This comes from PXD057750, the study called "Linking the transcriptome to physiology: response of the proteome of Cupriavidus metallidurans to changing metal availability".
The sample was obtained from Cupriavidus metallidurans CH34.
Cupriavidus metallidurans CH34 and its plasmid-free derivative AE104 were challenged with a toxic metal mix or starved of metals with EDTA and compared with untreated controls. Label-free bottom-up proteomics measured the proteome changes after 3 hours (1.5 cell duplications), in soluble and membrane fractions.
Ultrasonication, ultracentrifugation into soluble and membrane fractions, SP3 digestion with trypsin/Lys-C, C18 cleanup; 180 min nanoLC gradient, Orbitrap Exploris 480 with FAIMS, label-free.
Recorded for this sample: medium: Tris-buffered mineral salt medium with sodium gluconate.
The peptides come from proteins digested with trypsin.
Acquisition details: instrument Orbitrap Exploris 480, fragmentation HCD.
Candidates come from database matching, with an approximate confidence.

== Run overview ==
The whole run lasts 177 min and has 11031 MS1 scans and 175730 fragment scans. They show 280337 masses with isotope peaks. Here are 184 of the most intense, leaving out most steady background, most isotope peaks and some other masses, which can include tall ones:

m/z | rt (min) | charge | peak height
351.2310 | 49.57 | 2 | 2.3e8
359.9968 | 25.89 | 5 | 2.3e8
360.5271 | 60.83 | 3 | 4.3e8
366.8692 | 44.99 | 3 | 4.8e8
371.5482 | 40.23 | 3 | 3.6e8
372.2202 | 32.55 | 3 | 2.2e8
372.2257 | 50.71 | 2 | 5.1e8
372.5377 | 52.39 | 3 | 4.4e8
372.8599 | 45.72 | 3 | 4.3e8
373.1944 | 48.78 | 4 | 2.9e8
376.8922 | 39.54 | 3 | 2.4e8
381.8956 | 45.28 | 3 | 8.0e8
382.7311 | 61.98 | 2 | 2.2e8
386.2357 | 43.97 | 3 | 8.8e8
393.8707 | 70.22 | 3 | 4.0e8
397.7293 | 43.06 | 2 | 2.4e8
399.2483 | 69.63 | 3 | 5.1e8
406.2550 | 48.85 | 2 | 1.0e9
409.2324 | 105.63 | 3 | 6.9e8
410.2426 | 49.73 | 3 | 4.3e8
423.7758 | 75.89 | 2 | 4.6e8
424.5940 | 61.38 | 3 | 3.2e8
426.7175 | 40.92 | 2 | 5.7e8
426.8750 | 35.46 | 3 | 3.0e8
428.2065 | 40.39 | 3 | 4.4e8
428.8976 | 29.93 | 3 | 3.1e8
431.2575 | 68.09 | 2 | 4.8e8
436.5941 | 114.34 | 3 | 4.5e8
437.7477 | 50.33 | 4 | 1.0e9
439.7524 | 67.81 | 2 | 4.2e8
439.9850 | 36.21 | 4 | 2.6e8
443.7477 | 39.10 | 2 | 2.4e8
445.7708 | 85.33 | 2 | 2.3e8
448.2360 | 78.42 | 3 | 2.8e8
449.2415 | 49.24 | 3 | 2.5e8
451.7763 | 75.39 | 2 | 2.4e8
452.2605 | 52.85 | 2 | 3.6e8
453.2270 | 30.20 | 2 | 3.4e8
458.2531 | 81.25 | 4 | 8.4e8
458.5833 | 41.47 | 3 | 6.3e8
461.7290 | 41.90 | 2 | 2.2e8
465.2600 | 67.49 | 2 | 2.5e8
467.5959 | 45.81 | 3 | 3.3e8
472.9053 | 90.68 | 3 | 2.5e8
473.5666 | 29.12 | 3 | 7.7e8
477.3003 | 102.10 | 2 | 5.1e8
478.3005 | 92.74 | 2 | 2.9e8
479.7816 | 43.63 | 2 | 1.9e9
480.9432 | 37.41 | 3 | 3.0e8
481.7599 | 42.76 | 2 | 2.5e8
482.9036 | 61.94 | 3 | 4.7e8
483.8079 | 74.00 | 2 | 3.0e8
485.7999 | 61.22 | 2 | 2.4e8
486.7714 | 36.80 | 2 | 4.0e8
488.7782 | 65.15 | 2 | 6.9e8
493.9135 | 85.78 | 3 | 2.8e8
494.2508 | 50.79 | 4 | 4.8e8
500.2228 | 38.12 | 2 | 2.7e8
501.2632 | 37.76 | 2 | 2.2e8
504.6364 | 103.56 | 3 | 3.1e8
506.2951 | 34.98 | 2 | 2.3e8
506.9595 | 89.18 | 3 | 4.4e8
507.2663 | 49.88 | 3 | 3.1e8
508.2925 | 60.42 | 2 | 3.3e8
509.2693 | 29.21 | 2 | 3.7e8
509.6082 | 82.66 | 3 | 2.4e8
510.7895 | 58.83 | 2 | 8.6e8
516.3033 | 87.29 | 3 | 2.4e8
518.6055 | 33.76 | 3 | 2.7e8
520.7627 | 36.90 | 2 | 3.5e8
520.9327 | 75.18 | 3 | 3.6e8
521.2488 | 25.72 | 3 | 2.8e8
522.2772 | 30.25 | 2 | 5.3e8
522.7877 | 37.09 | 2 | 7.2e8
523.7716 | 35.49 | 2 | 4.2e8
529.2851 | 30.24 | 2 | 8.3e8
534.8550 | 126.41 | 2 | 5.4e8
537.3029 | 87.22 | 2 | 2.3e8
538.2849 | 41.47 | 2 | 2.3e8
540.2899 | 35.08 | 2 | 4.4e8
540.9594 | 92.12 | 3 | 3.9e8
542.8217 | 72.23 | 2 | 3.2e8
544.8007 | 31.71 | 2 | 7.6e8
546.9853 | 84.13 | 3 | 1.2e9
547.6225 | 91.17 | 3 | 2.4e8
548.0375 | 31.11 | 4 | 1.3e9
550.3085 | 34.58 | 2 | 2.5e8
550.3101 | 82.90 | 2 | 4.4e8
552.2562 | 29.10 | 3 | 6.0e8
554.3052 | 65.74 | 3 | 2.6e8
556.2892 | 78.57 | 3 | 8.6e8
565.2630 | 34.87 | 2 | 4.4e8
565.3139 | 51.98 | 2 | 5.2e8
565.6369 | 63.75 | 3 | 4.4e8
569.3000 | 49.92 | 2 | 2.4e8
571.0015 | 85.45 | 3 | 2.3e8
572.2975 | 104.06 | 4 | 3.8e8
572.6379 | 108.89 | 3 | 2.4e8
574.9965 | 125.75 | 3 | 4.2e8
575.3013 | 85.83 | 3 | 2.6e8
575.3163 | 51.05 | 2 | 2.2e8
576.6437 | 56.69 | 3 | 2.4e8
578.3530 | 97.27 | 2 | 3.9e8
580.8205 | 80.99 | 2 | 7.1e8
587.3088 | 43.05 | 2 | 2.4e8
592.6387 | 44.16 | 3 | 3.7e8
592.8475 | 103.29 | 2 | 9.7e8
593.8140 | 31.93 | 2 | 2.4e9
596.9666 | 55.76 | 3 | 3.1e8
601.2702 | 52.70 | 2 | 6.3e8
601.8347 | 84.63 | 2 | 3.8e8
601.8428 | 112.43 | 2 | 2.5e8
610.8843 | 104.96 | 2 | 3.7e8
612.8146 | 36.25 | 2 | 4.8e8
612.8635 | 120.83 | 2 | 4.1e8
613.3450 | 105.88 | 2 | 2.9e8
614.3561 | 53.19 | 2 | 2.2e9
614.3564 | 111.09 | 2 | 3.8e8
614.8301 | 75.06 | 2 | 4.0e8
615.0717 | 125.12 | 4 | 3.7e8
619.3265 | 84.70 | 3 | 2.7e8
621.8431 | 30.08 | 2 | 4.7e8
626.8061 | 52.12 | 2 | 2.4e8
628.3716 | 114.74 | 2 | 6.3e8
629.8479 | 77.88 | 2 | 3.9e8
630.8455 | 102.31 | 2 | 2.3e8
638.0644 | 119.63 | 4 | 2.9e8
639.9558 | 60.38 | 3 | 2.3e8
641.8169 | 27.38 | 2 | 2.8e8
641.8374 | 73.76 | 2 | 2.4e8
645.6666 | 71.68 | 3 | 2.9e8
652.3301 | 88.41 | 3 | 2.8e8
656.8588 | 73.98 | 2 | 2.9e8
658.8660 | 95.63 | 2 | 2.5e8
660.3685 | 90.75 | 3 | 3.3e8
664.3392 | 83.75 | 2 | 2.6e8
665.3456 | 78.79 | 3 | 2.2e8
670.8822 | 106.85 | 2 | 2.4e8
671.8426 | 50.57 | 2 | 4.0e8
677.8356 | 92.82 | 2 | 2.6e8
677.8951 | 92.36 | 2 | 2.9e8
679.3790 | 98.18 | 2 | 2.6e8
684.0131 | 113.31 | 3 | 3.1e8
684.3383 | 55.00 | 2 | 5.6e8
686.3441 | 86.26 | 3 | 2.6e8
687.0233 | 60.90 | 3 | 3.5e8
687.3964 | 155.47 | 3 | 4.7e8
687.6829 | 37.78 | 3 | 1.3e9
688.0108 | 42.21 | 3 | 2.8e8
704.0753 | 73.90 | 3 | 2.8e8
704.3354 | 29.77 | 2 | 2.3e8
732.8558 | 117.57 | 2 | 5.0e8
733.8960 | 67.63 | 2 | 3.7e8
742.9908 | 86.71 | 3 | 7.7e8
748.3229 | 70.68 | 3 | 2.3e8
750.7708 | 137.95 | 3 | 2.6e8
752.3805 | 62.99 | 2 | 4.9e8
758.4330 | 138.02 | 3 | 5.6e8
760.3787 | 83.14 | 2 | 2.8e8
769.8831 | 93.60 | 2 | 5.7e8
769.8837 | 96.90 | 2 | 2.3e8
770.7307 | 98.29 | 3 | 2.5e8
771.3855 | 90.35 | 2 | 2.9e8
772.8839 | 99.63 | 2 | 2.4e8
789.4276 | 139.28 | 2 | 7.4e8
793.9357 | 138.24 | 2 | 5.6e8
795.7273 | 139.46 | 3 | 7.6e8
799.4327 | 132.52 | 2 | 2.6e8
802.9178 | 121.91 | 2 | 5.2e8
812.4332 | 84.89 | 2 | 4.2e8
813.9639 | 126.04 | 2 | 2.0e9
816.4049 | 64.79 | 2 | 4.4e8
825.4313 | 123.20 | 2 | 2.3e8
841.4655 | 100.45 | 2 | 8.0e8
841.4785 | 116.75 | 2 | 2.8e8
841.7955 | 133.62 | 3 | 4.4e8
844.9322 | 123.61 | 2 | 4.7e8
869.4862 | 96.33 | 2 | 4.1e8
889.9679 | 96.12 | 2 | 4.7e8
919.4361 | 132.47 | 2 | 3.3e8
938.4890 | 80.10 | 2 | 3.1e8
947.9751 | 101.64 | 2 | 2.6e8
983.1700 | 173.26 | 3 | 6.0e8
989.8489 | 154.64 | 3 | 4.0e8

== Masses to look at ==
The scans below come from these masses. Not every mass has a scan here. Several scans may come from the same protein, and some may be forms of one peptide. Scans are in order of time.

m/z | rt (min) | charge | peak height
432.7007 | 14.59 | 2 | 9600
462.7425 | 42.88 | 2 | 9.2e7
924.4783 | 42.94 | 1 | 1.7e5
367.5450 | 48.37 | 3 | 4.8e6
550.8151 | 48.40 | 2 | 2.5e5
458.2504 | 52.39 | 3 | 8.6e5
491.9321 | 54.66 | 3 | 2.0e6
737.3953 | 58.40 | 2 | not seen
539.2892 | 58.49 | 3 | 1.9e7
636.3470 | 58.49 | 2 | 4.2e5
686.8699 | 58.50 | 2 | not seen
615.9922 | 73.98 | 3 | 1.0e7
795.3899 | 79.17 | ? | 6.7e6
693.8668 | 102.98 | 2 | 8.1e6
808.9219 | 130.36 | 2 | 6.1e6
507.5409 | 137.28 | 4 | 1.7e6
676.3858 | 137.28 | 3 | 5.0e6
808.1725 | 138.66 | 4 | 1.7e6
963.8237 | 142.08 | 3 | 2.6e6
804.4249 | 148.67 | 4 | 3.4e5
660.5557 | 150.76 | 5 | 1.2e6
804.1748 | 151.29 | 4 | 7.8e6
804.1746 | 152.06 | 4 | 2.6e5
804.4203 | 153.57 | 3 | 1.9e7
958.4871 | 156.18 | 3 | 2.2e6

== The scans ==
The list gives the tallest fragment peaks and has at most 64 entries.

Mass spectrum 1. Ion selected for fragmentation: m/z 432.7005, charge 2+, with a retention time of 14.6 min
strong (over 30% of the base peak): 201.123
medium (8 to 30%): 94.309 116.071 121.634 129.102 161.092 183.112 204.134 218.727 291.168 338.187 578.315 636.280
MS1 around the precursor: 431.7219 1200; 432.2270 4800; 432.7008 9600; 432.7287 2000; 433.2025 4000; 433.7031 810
Interpreted peaks: {"a2": 201.123, "y6": 636.280, "y1-H2O": 129.102, "y3": 291.168, "y2": 204.134}
Call: DIDTESGK
Match probability: 90%
Protein: Endoribonuclease L-PSP (Protein synthesis inhibitor) (Rmet_2512, Q1LKD7)

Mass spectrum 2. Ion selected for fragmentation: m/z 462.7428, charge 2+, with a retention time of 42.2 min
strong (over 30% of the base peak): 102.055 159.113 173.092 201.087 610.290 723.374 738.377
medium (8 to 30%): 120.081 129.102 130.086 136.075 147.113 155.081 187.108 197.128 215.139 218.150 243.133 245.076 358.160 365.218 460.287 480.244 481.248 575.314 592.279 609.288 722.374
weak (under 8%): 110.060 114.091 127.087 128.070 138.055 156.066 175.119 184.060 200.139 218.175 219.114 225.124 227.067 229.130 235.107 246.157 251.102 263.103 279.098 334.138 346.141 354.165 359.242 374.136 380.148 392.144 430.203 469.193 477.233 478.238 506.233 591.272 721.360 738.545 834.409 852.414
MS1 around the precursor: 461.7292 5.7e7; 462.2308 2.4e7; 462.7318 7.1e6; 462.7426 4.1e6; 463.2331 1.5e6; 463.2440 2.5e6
Interpreted peaks: {"a2": 159.113, "y6": 738.377, "y4": 460.287, "imm(Y)": 136.075, "y5": 575.314, "b2": 187.108, "y1": 175.119, "y2": 246.157, "y2-NH3": 229.130, "y3": 359.242, "int YDT": 380.148}
Call: SVYDTLAR
Match probability: 99%
Protein: Endoribonuclease L-PSP (Protein synthesis inhibitor) (Rmet_2512, Q1LKD7)
Another precursor seems to contribute: AEIEDFAK, charge 2, m/z 461.73; its peaks: y1 147.113, b2 201.087, y2 218.150, y3 365.218, y4 480.244, y5 609.288, y6 722.374

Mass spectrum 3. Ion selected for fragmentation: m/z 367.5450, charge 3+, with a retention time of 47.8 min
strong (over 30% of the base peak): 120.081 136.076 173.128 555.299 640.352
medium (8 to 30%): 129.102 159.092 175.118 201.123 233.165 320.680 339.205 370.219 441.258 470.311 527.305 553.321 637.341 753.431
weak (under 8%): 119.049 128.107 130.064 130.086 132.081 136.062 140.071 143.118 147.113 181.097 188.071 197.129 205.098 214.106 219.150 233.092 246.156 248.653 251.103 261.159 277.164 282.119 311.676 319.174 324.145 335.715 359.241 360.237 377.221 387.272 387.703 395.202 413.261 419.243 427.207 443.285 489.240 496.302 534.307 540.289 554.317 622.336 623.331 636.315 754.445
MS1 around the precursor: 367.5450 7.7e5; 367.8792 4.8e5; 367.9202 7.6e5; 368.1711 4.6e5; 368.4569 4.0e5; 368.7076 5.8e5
Interpreted peaks: {"a2": 173.128, "imm(F)": 120.081, "y6": 640.352, "int FL-CO": 233.165, "y1": 175.118, "b2": 201.123, "y6²⁺": 320.680, "y7": 753.431, "y5": 553.321, "y4²⁺": 248.653, "y3": 359.241, "y2": 246.156, "int FL": 261.159, "int SGH": 282.119, "y5²⁺": 277.164, "int LSGH": 395.202, "y4": 496.302, "y6-H2O²⁺": 311.676, "y7²⁺": 377.221, "y6-H2O": 622.336, "y6-NH3": 623.331}
Call: TVFLSGHIAR
Match probability: 99%
Protein: Endoribonuclease L-PSP (Protein synthesis inhibitor) (Rmet_2512, Q1LKD7)

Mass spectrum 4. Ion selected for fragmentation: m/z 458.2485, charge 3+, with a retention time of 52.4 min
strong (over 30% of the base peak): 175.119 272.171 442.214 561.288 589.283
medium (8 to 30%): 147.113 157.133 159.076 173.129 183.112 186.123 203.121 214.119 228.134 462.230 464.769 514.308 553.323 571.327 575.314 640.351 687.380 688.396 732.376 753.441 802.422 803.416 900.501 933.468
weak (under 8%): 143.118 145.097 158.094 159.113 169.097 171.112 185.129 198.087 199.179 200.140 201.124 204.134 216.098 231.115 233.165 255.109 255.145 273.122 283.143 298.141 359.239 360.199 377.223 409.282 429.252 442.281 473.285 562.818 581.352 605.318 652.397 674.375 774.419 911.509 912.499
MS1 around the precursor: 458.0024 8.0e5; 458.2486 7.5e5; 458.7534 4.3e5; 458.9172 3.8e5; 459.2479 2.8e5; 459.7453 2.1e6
Compared with scan 3, the neutral mass is about 272.11 Da heavier. Recurring here: scan 3's y1, y3, y5, y6, y7 and y7²⁺.
Interpreted peaks: {"y1": 175.119, "y6": 640.351, "y8": 900.501, "y7": 753.441, "b2": 159.076, "y5": 553.323, "b8-H2O": 802.422, "y1-NH3": 158.094, "y3": 359.239, "b3": 273.122, "b3-H2O": 255.109, "y7²⁺": 377.223}
Call: TGNTVFLSGHIAR
Match probability: 99%
Protein: Endoribonuclease L-PSP (Protein synthesis inhibitor) (Rmet_2512, Q1LKD7)

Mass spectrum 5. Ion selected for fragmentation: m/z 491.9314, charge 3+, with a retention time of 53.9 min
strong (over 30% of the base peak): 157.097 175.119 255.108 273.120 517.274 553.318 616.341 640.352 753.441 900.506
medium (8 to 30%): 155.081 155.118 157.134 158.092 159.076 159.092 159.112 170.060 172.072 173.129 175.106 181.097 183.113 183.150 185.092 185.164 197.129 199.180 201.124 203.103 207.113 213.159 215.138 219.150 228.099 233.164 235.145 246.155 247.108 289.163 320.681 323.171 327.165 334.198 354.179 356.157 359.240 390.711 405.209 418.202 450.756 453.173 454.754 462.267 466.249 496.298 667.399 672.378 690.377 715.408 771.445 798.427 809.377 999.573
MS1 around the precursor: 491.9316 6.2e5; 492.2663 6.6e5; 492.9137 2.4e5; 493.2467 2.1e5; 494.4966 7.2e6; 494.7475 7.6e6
Compared with scan 4, this peptide measures about 101.05 Da heavier. Recurring here: that scan's y1, y3, y5, y6, y7 and y8.
Interpreted peaks: {"y8": 900.506, "y6": 640.352, "y7": 753.441, "y1": 175.119, "y5": 553.318, "int TGN-H2O": 255.108, "int TGN": 273.120, "a2": 175.106, "y9": 999.573, "b2-H2O": 185.092, "b2": 203.103, "y2": 246.155, "y6²⁺": 320.681, "y3": 359.240, "y8²⁺": 450.756, "y1-NH3": 158.092, "y4": 496.298, "b4-H2O": 356.157}
Call: TTGNTVFLSGHIAR
Match probability: 99%
Protein: Endoribonuclease L-PSP (Protein synthesis inhibitor) (Rmet_2512, Q1LKD7)

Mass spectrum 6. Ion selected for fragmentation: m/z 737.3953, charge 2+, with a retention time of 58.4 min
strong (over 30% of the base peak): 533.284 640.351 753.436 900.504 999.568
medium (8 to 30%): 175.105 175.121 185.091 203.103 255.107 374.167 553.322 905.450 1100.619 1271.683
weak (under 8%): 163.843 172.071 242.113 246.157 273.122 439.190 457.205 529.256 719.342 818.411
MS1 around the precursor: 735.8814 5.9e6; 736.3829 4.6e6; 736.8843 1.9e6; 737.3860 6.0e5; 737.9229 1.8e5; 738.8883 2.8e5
The same neutral mass as scan 5, at another charge, but 4 min later. Shared peaks include that scan's b2, y1, y2, y5, y6, y7, y8 and y9.
Interpreted peaks: {"y8": 900.504, "y6": 640.351, "y9": 999.568, "y7": 753.436, "y10": 1100.619, "y12": 1271.683, "b2": 203.103, "y5": 553.322, "b2-H2O": 185.091, "int TGN-H2O": 255.107, "b4": 374.167, "y1": 175.121, "a2": 175.105, "b3-H2O": 242.113, "y2": 246.157, "int TGN": 273.122, "b5-H2O": 457.205, "int GN": 172.071}
Call: TTGNTVFLSGHIAR
Match probability: 99%
Protein: Endoribonuclease L-PSP (Protein synthesis inhibitor) (Rmet_2512, Q1LKD7)

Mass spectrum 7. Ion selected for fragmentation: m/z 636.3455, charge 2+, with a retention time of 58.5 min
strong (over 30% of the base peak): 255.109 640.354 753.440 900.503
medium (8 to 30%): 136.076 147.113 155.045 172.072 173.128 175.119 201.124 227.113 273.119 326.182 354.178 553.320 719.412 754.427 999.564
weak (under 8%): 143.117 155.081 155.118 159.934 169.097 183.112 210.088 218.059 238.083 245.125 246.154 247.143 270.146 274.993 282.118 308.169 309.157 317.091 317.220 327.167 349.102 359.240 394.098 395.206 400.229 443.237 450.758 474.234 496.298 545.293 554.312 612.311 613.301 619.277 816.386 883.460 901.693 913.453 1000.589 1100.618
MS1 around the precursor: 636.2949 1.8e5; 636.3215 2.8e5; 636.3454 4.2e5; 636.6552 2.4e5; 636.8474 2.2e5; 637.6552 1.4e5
Relative to scan 4, this peptide measures about 101.05 Da lighter. The peaks in common include that scan's y1, y3, y5, y6, y7 and y8. Shifted by that mass: scan 4's b3 to 172.072 (b2 here).
Interpreted peaks: {"y8": 900.503, "y6": 640.354, "y7": 753.440, "b3-H2O": 255.109, "b3": 273.119, "b2": 172.072, "y1": 175.119, "y9": 999.564, "b4-H2O": 354.178, "y5": 553.320, "int TV-CO": 173.128, "int TV": 201.124, "b2-NH3": 155.045, "a3": 245.125, "y2": 246.154, "int GHI": 308.169, "y4": 496.298, "int LSGH": 395.206, "y10": 1100.618, "y3": 359.240, "int VF": 247.143, "b9": 913.453, "y8²⁺": 450.758, "int TV-H2O": 183.112, "int SGH": 282.118}
Call: GNTVFLSGHIAR
Match probability: 99%
Protein: Endoribonuclease L-PSP (Protein synthesis inhibitor) (Rmet_2512, Q1LKD7)

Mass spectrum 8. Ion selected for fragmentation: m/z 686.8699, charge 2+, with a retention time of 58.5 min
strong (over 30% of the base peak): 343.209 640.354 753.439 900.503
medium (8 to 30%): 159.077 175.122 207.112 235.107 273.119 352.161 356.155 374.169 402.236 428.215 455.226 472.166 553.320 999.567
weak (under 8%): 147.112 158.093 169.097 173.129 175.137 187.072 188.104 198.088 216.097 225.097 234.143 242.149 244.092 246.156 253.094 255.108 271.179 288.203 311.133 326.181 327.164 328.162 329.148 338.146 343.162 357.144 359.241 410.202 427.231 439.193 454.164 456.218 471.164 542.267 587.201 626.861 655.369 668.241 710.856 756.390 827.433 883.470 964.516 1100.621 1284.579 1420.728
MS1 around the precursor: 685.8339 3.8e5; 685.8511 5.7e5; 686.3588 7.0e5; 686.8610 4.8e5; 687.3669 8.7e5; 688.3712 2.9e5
Same neutral mass as scan 4, at another charge, but 6 min later. The peaks in common include scan 4's b2, b3, y1, y3, y5, y6, y7 and y8.
Interpreted peaks: {"y8": 900.503, "y6": 640.354, "y7": 753.439, "y9": 999.567, "b4-H2O": 356.155, "y1": 175.122, "b3": 273.119, "y5": 553.320, "b2": 159.077, "b4": 374.169, "b5-H2O": 455.226, "y2": 246.156, "int NT": 216.097, "y10": 1100.621, "y3": 359.241, "int NT-H2O": 198.088, "b4-NH3": 357.144, "b3-H2O": 255.108, "y8-NH3": 883.470, "y1-NH3": 158.093, "int NT-CO": 188.104}
Call: TGNTVFLSGHIAR
Match probability: 99%
Protein: Endoribonuclease L-PSP (Protein synthesis inhibitor) (Rmet_2512, Q1LKD7)

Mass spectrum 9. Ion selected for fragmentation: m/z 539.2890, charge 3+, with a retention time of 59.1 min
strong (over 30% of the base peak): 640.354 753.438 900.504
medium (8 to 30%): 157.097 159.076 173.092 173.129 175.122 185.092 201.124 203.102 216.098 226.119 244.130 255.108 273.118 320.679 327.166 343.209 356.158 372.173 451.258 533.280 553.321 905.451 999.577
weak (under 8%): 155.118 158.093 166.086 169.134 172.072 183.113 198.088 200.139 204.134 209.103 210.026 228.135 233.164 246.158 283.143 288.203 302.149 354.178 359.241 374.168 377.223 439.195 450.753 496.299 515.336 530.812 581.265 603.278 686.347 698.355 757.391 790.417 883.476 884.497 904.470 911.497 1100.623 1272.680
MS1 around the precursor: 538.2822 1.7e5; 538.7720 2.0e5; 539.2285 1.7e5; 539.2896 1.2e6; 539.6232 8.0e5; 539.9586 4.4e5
Against scan 6, this peptide measures about 142.07 Da heavier. Shared peaks include that scan's y1, y2, y5, y6, y7, y8, y9 and y10.
Interpreted peaks: {"y8": 900.504, "y6": 640.354, "y7": 753.438, "y5": 553.321, "y1": 175.122, "y9": 999.577, "int TT-H2O": 185.092, "int TGN": 273.118, "int TV-CO": 173.129, "int TV": 201.124, "int TGN-H2O": 255.108, "b3-H2O": 226.119, "y6²⁺": 320.679, "int NT": 216.098, "int TG": 159.076, "b4-H2O": 327.166, "int AT": 173.092, "b3": 244.130, "int TT": 203.102, "y3": 359.241, "int TV-H2O": 183.113, "y10": 1100.623, "y2": 246.158, "y8²⁺": 450.753, "int GN": 172.072, "y8-NH3": 883.476, "y4": 496.299, "y1-NH3": 158.093, "int NT-H2O": 198.088, "int TTGN": 374.168, "y7²⁺": 377.223, "b8-H2O": 698.355}
Call: AATTGNTVFLSGHIAR
Match probability: 99%
Protein: Endoribonuclease L-PSP (Protein synthesis inhibitor) (Rmet_2512, Q1LKD7)

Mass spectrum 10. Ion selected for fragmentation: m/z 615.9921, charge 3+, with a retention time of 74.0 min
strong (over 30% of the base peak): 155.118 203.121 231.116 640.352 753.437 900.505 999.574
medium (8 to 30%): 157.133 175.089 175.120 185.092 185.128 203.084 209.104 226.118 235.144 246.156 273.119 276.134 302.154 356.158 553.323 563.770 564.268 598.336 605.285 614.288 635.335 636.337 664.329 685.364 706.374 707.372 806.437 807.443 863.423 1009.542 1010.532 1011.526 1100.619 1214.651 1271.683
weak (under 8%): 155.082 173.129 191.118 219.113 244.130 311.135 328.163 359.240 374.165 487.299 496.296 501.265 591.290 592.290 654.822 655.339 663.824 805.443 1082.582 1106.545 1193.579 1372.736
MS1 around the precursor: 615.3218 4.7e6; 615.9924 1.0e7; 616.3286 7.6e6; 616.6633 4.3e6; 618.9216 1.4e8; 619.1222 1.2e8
Against scan 9, this peptide measures about 230.11 Da heavier. The peaks in common include scan 9's y3, y4, y5, y6, y7, y8, y9 and y10.
Interpreted peaks: {"a2": 203.121, "y8": 900.505, "b2": 231.116, "y6": 640.352, "y7": 753.437, "y9": 999.574, "y1": 175.120, "y10": 1100.619, "int IA": 185.128, "y12": 1271.683, "y5": 553.323, "b3": 302.154, "int IA-CO": 157.133, "int AAT-H2O": 226.118, "int TGN": 273.119, "int MA": 203.084, "y2": 246.156, "int MA-CO": 175.089, "int AAT": 244.130, "y3": 359.240, "y13": 1372.736, "int TTGN": 374.165, "y4": 496.296}
Call: VMAATTGNTVFLSGHIAR
Match probability: 99%
Protein: Endoribonuclease L-PSP (Protein synthesis inhibitor) (Rmet_2512, Q1LKD7)

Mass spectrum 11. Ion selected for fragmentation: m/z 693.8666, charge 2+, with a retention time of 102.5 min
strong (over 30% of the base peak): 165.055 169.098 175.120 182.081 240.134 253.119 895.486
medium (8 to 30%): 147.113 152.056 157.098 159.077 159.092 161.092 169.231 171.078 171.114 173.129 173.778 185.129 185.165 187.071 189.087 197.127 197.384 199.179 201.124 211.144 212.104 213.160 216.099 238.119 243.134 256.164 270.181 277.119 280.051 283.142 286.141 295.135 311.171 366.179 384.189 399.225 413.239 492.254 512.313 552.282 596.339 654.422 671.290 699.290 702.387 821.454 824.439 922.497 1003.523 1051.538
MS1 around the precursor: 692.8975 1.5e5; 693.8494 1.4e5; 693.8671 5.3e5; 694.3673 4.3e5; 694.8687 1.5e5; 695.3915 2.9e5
Interpreted peaks: {"y1": 182.081, "int APA": 240.134, "b10": 895.486, "y2": 253.119, "b4": 399.225, "int PSAGA": 384.189, "int APAA": 311.171, "y5": 492.254, "b5": 512.313, "int GVE": 286.141, "b3": 270.181, "int SAG": 216.099, "b2": 171.114, "b9": 824.439}
Call: LGVELPSAGAPAAAY
Match probability: 99%
Protein: Endoribonuclease L-PSP (Protein synthesis inhibitor) (Rmet_2512, Q1LKD7)

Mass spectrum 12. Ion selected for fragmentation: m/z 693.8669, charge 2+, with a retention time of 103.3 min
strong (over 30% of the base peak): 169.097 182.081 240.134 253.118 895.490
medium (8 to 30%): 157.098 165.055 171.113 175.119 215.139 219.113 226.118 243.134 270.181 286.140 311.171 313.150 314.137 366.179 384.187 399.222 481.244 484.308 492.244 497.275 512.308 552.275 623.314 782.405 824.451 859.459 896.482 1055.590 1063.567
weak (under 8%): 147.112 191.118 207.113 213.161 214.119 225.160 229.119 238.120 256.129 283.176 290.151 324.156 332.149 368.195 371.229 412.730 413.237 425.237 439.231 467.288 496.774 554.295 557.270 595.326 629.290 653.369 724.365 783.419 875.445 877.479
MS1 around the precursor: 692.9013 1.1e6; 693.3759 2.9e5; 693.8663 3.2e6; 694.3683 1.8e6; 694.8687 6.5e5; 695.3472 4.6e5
The same precursor as scan 11. Recurring here: scan 11's b3, b4, b5, b9, b10, y1, y2 and y5.
Interpreted peaks: {"y1": 182.081, "int APA": 240.134, "b10": 895.490, "y2": 253.118, "y5": 492.244, "int APAA": 311.171, "b4": 399.222, "int PSAGA": 384.187, "int GVE": 286.140, "b5": 512.308, "int GAP": 226.118, "b12": 1063.567, "b9": 824.451, "b3": 270.181, "int PSAG": 313.150, "int PSAGAP": 481.244, "b2": 171.113, "b10-H2O": 877.479, "int PSA-H2O": 238.120, "int PSA": 256.129, "y3": 324.156, "a4": 371.229, "int AAA": 214.119}
Call: LGVELPSAGAPAAAY
Match probability: 99%
Protein: Endoribonuclease L-PSP (Protein synthesis inhibitor) (Rmet_2512, Q1LKD7)

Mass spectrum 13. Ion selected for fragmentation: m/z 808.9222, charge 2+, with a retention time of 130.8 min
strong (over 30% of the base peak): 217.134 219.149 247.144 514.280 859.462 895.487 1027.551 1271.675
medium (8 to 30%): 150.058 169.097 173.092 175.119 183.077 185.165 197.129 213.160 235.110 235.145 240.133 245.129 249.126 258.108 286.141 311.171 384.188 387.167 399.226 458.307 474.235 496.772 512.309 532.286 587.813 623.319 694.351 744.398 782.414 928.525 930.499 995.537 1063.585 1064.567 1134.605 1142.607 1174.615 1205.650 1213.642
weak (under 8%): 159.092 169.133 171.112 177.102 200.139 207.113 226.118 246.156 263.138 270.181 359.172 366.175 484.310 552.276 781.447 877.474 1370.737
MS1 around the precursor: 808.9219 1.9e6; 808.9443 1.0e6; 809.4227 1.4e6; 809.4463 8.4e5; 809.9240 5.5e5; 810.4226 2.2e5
Relative to scan 12, this peptide measures about 230.11 Da heavier. Shared peaks include scan 12's b2, b3, b4, b5, b10 and b12.
Interpreted peaks: {"b10": 895.487, "y2": 249.126, "b4": 399.226, "y1": 150.058, "b12": 1063.585, "b5": 512.309, "b14": 1205.650, "b13": 1134.605, "b3": 270.181, "b2": 171.112, "a5": 484.310, "b10-H2O": 877.474}
Call: LGVELPSAGAPAAAYVM
Match probability: 90%
Protein: Endoribonuclease L-PSP (Protein synthesis inhibitor) (Rmet_2512, Q1LKD7)

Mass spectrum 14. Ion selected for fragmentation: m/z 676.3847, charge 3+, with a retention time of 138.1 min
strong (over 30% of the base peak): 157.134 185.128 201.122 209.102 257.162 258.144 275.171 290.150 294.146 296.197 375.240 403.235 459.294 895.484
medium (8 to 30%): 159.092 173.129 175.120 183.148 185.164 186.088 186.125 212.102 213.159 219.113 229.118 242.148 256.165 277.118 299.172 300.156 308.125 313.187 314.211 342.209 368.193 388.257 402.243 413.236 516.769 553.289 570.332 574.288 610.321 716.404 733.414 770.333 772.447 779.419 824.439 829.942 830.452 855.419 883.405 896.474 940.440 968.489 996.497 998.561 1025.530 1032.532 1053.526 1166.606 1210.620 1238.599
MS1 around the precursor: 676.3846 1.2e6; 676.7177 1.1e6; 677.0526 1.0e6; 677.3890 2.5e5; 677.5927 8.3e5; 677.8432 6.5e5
Interpreted peaks: {"a2": 157.134, "b2": 185.128, "y8": 895.484, "y7": 824.439, "b3": 256.165, "y3": 402.243, "y1": 175.120, "int AID": 300.156, "y9": 1032.532, "y15²⁺": 829.942, "y5": 574.288, "y9²⁺": 516.769, "y14²⁺": 772.447, "int IAID": 413.236}
Call: AIAIDLLATLHAHIGDLNR
Match probability: 99%
Protein: Endoribonuclease L-PSP (Protein synthesis inhibitor) (Rmet_2512, Q1LKD7)

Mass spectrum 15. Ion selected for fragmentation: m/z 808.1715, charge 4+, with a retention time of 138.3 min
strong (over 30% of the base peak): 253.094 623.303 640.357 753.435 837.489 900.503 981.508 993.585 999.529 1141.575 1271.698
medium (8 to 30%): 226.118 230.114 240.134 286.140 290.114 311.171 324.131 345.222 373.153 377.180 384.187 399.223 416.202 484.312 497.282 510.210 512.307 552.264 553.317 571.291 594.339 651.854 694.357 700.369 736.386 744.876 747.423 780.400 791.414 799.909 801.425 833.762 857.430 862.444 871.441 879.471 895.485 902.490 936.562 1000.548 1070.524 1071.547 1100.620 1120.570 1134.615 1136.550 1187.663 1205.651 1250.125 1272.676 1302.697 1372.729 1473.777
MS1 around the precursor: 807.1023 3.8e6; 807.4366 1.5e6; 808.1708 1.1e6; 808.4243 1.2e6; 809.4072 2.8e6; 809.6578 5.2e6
Against scan 10, this peptide measures about 1383.70 Da heavier. Recurring here: that scan's y5, y6, y7, y8, y10 and y13.
Interpreted peaks: {"y8": 900.503, "y6": 640.357, "y7": 753.435, "b10": 895.485, "b14": 1205.651, "b4": 399.223, "y5": 553.317, "b5": 512.307, "y10": 1100.620, "y13": 1372.729, "y14": 1473.777, "int APAA": 311.171, "int APA": 240.134, "int PSAGA": 384.187, "int M(ox)AA": 290.114, "b13": 1134.615, "int AAAY": 377.180, "int GVE": 286.140, "int GAP": 226.118, "a5": 484.312}
Call: LGVELPSAGAPAAAYVM(ox)AATTGNTVFLSGHIAR
Match probability: 90%
Protein: Endoribonuclease L-PSP (Protein synthesis inhibitor) (Rmet_2512, Q1LKD7)

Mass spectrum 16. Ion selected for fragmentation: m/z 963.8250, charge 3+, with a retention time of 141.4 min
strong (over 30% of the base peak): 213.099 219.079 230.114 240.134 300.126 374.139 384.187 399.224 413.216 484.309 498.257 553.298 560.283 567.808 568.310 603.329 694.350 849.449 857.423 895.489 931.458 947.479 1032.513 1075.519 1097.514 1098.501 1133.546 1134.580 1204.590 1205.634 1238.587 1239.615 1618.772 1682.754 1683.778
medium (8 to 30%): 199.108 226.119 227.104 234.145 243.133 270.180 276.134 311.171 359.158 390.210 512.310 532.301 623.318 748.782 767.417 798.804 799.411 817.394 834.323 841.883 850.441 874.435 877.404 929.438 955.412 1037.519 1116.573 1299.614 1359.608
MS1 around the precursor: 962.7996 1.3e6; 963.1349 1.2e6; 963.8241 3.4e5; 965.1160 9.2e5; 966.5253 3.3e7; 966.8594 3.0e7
Compared with scan 15, the neutral mass is about 340.20 Da lighter. The peaks in common include that scan's b4, b5, b10 and b14. Moved by the same mass: scan 15's y13 to 1032.513 (y10 here).
Interpreted peaks: {"b14": 1205.634, "b4": 399.224, "y3": 300.126, "y5": 560.283, "y11": 1133.546, "b10": 895.489, "y9": 931.458, "y4": 413.216, "int APA": 240.134, "y23²⁺": 1097.514, "y2": 213.099, "a5": 484.309, "y12": 1204.590, "int PSAGA": 384.187, "y10": 1032.513, "y8-NH3": 857.423, "int GAP": 226.119, "b5": 512.310, "b8": 767.417, "int APAA": 311.171, "b3": 270.180, "y8": 874.435}
Call: LGVELPSAGAPAAAYVM(ox)AATTGNTVFLSGH
Match probability: 90%
Protein: Endoribonuclease L-PSP (Protein synthesis inhibitor) (Rmet_2512, Q1LKD7)

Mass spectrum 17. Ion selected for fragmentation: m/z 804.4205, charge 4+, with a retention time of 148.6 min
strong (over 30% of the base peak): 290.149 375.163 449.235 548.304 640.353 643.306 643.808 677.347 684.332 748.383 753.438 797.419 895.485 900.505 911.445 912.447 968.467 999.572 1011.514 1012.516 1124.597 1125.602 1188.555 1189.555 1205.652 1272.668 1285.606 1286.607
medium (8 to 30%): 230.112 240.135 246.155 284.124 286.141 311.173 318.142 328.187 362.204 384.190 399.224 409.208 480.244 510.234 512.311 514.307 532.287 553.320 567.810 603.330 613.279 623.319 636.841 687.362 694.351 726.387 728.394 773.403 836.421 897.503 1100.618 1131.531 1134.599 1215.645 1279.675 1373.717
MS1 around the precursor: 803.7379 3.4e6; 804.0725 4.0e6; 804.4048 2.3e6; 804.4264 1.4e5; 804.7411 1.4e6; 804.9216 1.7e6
Relative to scan 15, the neutral mass is about 15.00 Da lighter. The peaks in common include scan 15's b5, b10, b14, y5, y6, y7, y8 and y10.
Interpreted peaks: {"y8": 900.505, "b14": 1205.652, "y6": 640.353, "y7": 753.438, "y12": 1272.668, "y9": 999.572, "b10": 895.485, "b4": 399.224, "y10": 1100.618, "y11": 1215.645, "b5": 512.311, "y5": 553.320, "y13²⁺": 687.362, "y13": 1373.717, "y20³⁺": 694.351, "int APA": 240.135, "int PSAGA": 384.190, "y12²⁺": 636.841, "y2": 246.155, "y6-NH3": 623.319, "int APAA": 311.173, "int GVE": 286.141, "y15²⁺": 773.403}
Call: LGVELPSAGAPAAAYVMAATTGN(deam)TVFLSGHIAR
Match probability: 98%
Protein: Endoribonuclease L-PSP (Protein synthesis inhibitor) (Rmet_2512, Q1LKD7)

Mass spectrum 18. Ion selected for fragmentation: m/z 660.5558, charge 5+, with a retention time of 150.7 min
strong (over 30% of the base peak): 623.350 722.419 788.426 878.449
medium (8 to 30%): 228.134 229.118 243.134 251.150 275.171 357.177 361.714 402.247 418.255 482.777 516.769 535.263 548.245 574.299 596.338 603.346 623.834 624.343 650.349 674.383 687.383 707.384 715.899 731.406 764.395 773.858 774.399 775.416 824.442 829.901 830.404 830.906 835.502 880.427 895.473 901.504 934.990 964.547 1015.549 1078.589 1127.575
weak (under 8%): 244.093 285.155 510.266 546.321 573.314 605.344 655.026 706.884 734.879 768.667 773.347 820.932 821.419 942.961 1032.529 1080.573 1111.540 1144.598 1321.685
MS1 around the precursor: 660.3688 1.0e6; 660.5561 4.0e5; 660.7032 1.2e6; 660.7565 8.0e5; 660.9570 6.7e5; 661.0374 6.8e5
Relative to scan 14, this peptide measures about 1271.61 Da heavier. The peaks in common include scan 14's y3, y5, y7, y8, y9 and y9²⁺.
Interpreted peaks: {"b17²⁺": 878.449, "b15²⁺": 764.395, "y8": 895.473, "y9²⁺": 516.769, "y11²⁺": 623.834, "y7": 824.442, "y5": 574.299, "y13²⁺": 715.899, "b2": 229.118, "y3": 402.247, "y6": 687.383, "b18²⁺": 934.990, "y12-H2O²⁺": 650.349, "y13-NH3²⁺": 707.384, "b16²⁺": 820.932, "y13-H2O²⁺": 706.884, "y9": 1032.529, "y10²⁺": 573.314}
Call: DIDTESGKQAARAIAIDLLATLHAHIGDLNR
Match probability: 90%
Protein: Endoribonuclease L-PSP (Protein synthesis inhibitor) (Rmet_2512, Q1LKD7)
Another precursor seems to contribute: HLGTTIVIENLGGAGGTIGAK, charge 3, m/z 660.37; its peaks: b2 251.150, y3 275.171, b5 510.266, y7 603.346, b6 623.350, y8 674.383, b7 722.419, y9 731.406, y10 788.426, b8 835.502, b9 964.547, y12 1015.549, b10 1078.589, y13 1144.598

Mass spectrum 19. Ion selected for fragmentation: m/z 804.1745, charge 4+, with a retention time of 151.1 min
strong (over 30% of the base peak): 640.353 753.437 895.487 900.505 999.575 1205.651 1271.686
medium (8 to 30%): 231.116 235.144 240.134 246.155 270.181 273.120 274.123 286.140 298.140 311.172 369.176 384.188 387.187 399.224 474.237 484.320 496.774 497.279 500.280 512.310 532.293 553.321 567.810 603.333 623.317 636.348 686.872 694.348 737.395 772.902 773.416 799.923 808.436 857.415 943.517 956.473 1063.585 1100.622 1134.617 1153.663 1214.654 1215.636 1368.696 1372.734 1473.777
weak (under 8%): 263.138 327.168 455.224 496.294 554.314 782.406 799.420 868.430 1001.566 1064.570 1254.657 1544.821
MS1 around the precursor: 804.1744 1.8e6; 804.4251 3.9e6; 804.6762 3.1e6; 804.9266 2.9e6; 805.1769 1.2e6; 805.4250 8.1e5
Compared with scan 17, the neutral mass is about 0.98 Da lighter. Recurring here: that scan's b14, y2, y5, y6, y7, y8, y9 and y10. Moved by the same mass, divided by the ion's charge: scan 17's y11 to 1214.654, y12 to 1271.686, y12²⁺ to 636.348, y13 to 1372.734, y13²⁺ to 686.872.
Interpreted peaks: {"y8": 900.505, "y6": 640.353, "b14": 1205.651, "y9": 999.575, "y7": 753.437, "y12": 1271.686, "b10": 895.487, "y10": 1100.622, "b4": 399.224, "y13": 1372.734, "b5": 512.310, "y5": 553.321, "int APA": 240.134, "y2": 246.155, "b13": 1134.617, "y11": 1214.654, "int PSAGA": 384.188, "b12": 1063.585, "y14": 1473.777, "int MAA": 274.123, "int APAA": 311.172, "y12²⁺": 636.348, "int GVE": 286.140, "int PAAAY": 474.237, "y14²⁺": 737.395, "y16²⁺": 808.436, "precursor-NH3⁴⁺": 799.923, "int TGN": 273.120, "int YV-CO": 235.144, "y13²⁺": 686.872, "int VM": 231.116, "b3": 270.181, "y4": 496.294, "y12-NH3": 1254.657, "int YV": 263.138, "y16-H2O²⁺": 799.420, "y15": 1544.821}
Call: LGVELPSAGAPAAAYVMAATTGNTVFLSGHIAR
Match probability: 99%
Protein: Endoribonuclease L-PSP (Protein synthesis inhibitor) (Rmet_2512, Q1LKD7)

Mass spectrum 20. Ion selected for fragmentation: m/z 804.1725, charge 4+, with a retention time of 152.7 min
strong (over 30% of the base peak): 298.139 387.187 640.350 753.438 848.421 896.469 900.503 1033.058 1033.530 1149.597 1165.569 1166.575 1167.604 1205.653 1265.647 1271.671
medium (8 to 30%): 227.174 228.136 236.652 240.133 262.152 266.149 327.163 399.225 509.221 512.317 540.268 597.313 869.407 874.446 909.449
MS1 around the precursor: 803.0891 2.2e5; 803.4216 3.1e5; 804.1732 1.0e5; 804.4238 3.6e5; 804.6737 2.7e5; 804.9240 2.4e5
Same precursor as scan 19, but 2 min later. The peaks in common include that scan's b4, b5, b14, y6, y7, y8 and y12.
Interpreted peaks: {"y8": 900.503, "y6": 640.350, "b14": 1205.653, "y12": 1271.671, "y7": 753.438, "b5": 512.317, "int APA": 240.133, "b4": 399.225}
Call: LGVELPSAGAPAAAYVMAATTGNTVFLSGHIAR
Match probability: 60%
Other contenders: none of these (40%)
Protein: Endoribonuclease L-PSP (Protein synthesis inhibitor) (Rmet_2512, Q1LKD7), if the peptide is right

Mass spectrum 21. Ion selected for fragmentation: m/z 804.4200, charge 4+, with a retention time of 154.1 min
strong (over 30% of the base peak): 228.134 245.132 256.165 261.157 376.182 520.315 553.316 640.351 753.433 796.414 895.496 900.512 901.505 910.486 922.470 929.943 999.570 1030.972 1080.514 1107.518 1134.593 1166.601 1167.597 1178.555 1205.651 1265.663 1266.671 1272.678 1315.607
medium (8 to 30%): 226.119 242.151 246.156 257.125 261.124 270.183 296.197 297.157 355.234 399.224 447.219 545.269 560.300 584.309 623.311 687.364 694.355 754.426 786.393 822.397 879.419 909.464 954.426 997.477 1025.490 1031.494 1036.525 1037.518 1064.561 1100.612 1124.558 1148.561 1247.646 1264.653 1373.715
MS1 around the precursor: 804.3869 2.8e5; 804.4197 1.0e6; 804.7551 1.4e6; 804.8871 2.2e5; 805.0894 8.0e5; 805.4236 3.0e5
The same precursor as scan 17, but 5 min later. Shared peaks include scan 17's y7, y8, y9, y10, y12, y13, y13²⁺ and y20³⁺.
Interpreted peaks: {"y8": 900.512, "y7": 753.433, "b14": 1205.651, "y6": 640.351, "b13": 1134.593, "b10": 895.496, "y12": 1272.678, "y5": 553.316, "y9": 999.570, "y10": 1100.612, "b4": 399.224, "y13²⁺": 687.364, "int GAP": 226.119, "y13": 1373.715, "y2": 246.156, "int AGAP": 297.157, "b3": 270.183, "y20³⁺": 694.355}
Call: LGVELPSAGAPAAAYVMAATTGN(deam)TVFLSGHIAR
Match probability: 85%
Other contenders: none of these (15%)
Protein: Endoribonuclease L-PSP (Protein synthesis inhibitor) (Rmet_2512, Q1LKD7)

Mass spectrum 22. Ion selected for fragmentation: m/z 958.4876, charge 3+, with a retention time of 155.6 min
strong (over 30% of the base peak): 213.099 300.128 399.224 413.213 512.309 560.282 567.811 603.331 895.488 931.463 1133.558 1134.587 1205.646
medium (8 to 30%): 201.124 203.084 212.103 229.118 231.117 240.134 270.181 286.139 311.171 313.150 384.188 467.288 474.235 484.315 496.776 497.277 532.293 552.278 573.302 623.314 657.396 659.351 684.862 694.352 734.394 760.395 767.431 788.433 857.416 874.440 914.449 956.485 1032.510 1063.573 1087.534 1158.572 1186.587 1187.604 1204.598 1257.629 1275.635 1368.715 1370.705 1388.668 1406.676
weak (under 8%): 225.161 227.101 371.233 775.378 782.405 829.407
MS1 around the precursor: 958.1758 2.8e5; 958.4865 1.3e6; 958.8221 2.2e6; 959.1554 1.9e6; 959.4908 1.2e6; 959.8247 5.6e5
Against scan 16, the neutral mass is about 16.01 Da lighter. Recurring here: that scan's y3, y4, y5, y8, y9, y10, y11 and y12.
Interpreted peaks: {"b14": 1205.646, "y5": 560.282, "y3": 300.128, "b4": 399.224, "y9": 931.463, "b10": 895.488, "b5": 512.309, "y11": 1133.558, "y2": 213.099, "y4": 413.213, "y10": 1032.510, "b15": 1368.715, "y12": 1204.598, "a5": 484.315, "int APA": 240.134, "y13": 1275.635, "int GVE": 286.139, "y8-NH3": 857.416, "int APAA": 311.171, "y6": 659.351, "y14": 1406.676, "int PSAGA": 384.188, "b3": 270.181, "b12": 1063.573, "int PAAAY": 474.235, "y8": 874.440, "int PAAAYV": 573.302, "y7": 760.395, "y13-H2O": 1257.629, "b8": 767.431, "int VE": 229.118, "y12-H2O": 1186.587, "int TV": 201.124, "int MA": 203.084, "int VM": 231.117, "y14-H2O": 1388.668, "int PSAG": 313.150}
Call: LGVELPSAGAPAAAYVMAATTGNTVFLSGH
Match probability: 99%
Protein: Endoribonuclease L-PSP (Protein synthesis inhibitor) (Rmet_2512, Q1LKD7)

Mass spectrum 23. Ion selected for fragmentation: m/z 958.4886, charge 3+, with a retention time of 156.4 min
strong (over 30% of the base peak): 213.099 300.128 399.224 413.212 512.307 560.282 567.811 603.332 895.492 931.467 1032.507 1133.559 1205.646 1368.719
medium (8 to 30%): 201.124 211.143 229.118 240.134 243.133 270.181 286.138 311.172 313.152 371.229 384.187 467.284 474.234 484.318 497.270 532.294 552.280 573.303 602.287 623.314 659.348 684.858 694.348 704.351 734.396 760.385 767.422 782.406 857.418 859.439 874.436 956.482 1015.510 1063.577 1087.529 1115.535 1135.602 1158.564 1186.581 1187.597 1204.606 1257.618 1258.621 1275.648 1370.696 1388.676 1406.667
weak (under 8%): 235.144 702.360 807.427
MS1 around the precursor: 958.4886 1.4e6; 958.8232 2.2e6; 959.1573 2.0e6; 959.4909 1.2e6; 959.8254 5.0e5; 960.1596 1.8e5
The same precursor as scan 22. Shared peaks include scan 22's y7, y8, y9, y10, y11, y12, y13 and y14.
Interpreted peaks: {"b14": 1205.646, "y5": 560.282, "y3": 300.128, "y9": 931.467, "y11": 1133.559, "b4": 399.224, "b5": 512.307, "y10": 1032.507, "y4": 413.212, "b10": 895.492, "y2": 213.099, "b15": 1368.719, "y12": 1204.606, "y13": 1275.648, "int PSAGA": 384.187, "b3": 270.181, "y8-NH3": 857.418, "int APA": 240.134, "int GVE": 286.138, "y6": 659.348, "int APAA": 311.172, "y14": 1406.667, "int PAAAYV": 573.303, "b12": 1063.577, "a4": 371.229, "y7": 760.385, "y13-NH3": 1258.621, "y13-H2O": 1257.618, "y12-H2O": 1186.581, "int PAAAY": 474.234, "b8": 767.422, "int PSAG": 313.152, "y8": 874.436, "int TV": 201.124, "int VE": 229.118, "int EL": 243.133, "int LP": 211.143, "y11-H2O": 1115.535, "y14-H2O": 1388.676}
Call: LGVELPSAGAPAAAYVMAATTGNTVFLSGH
Match probability: 99%
Protein: Endoribonuclease L-PSP (Protein synthesis inhibitor) (Rmet_2512, Q1LKD7)

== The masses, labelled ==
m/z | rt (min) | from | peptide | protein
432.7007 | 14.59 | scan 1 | DIDTESGK | Endoribonuclease L-PSP (Protein synthesis inhibitor) (Q1LKD7)
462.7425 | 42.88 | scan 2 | SVYDTLAR | Endoribonuclease L-PSP (Protein synthesis inhibitor) (Q1LKD7)
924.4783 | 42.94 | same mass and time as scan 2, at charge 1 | SVYDTLAR | Endoribonuclease L-PSP (Protein synthesis inhibitor) (Q1LKD7)
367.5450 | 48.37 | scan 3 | TVFLSGHIAR | Endoribonuclease L-PSP (Protein synthesis inhibitor) (Q1LKD7)
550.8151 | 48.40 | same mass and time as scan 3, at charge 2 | TVFLSGHIAR | Endoribonuclease L-PSP (Protein synthesis inhibitor) (Q1LKD7)
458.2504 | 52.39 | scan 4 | TGNTVFLSGHIAR | Endoribonuclease L-PSP (Protein synthesis inhibitor) (Q1LKD7)
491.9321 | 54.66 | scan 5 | TTGNTVFLSGHIAR | Endoribonuclease L-PSP (Protein synthesis inhibitor) (Q1LKD7)
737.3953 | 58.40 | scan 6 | TTGNTVFLSGHIAR | Endoribonuclease L-PSP (Protein synthesis inhibitor) (Q1LKD7)
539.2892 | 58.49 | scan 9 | AATTGNTVFLSGHIAR | Endoribonuclease L-PSP (Protein synthesis inhibitor) (Q1LKD7)
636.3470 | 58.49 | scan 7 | GNTVFLSGHIAR | Endoribonuclease L-PSP (Protein synthesis inhibitor) (Q1LKD7)
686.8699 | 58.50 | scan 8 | TGNTVFLSGHIAR | Endoribonuclease L-PSP (Protein synthesis inhibitor) (Q1LKD7)
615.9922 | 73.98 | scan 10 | VMAATTGNTVFLSGHIAR | Endoribonuclease L-PSP (Protein synthesis inhibitor) (Q1LKD7)
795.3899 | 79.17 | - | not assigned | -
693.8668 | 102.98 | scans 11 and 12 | LGVELPSAGAPAAAY | Endoribonuclease L-PSP (Protein synthesis inhibitor) (Q1LKD7)
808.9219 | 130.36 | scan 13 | LGVELPSAGAPAAAYVM | Endoribonuclease L-PSP (Protein synthesis inhibitor) (Q1LKD7)
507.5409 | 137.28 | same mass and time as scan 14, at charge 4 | AIAIDLLATLHAHIGDLNR | Endoribonuclease L-PSP (Protein synthesis inhibitor) (Q1LKD7)
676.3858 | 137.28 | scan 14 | AIAIDLLATLHAHIGDLNR | Endoribonuclease L-PSP (Protein synthesis inhibitor) (Q1LKD7)
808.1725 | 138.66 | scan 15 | LGVELPSAGAPAAAYVM(ox)AATTGNTVFLSGHIAR | Endoribonuclease L-PSP (Protein synthesis inhibitor) (Q1LKD7)
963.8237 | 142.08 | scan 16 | LGVELPSAGAPAAAYVM(ox)AATTGNTVFLSGH | Endoribonuclease L-PSP (Protein synthesis inhibitor) (Q1LKD7)
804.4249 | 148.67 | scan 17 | LGVELPSAGAPAAAYVMAATTGN(deam)TVFLSGHIAR | Endoribonuclease L-PSP (Protein synthesis inhibitor) (Q1LKD7)
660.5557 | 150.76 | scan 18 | DIDTESGKQAARAIAIDLLATLHAHIGDLNR | Endoribonuclease L-PSP (Protein synthesis inhibitor) (Q1LKD7)
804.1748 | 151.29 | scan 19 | LGVELPSAGAPAAAYVMAATTGNTVFLSGHIAR | Endoribonuclease L-PSP (Protein synthesis inhibitor) (Q1LKD7)
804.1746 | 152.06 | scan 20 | LGVELPSAGAPAAAYVMAATTGNTVFLSGHIAR (uncertain) | Endoribonuclease L-PSP (Protein synthesis inhibitor) (Q1LKD7), if the peptide is right
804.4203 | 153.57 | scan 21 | LGVELPSAGAPAAAYVMAATTGN(deam)TVFLSGHIAR | Endoribonuclease L-PSP (Protein synthesis inhibitor) (Q1LKD7)
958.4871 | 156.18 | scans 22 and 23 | LGVELPSAGAPAAAYVMAATTGNTVFLSGH | Endoribonuclease L-PSP (Protein synthesis inhibitor) (Q1LKD7)

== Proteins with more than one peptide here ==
- Scans 1, 2, 3, 4, 5, 6, 7, 8, 9, 10, 11, 12, 13, 14, 15, 16, 17, 18, 19, 21, 22 and 23: 14 peptides of Endoribonuclease L-PSP (Protein synthesis inhibitor) (Rmet_2512, Q1LKD7). These scans cover residues 2-42 and 55-85 of its 150 residues. Scan 20 may belong here too.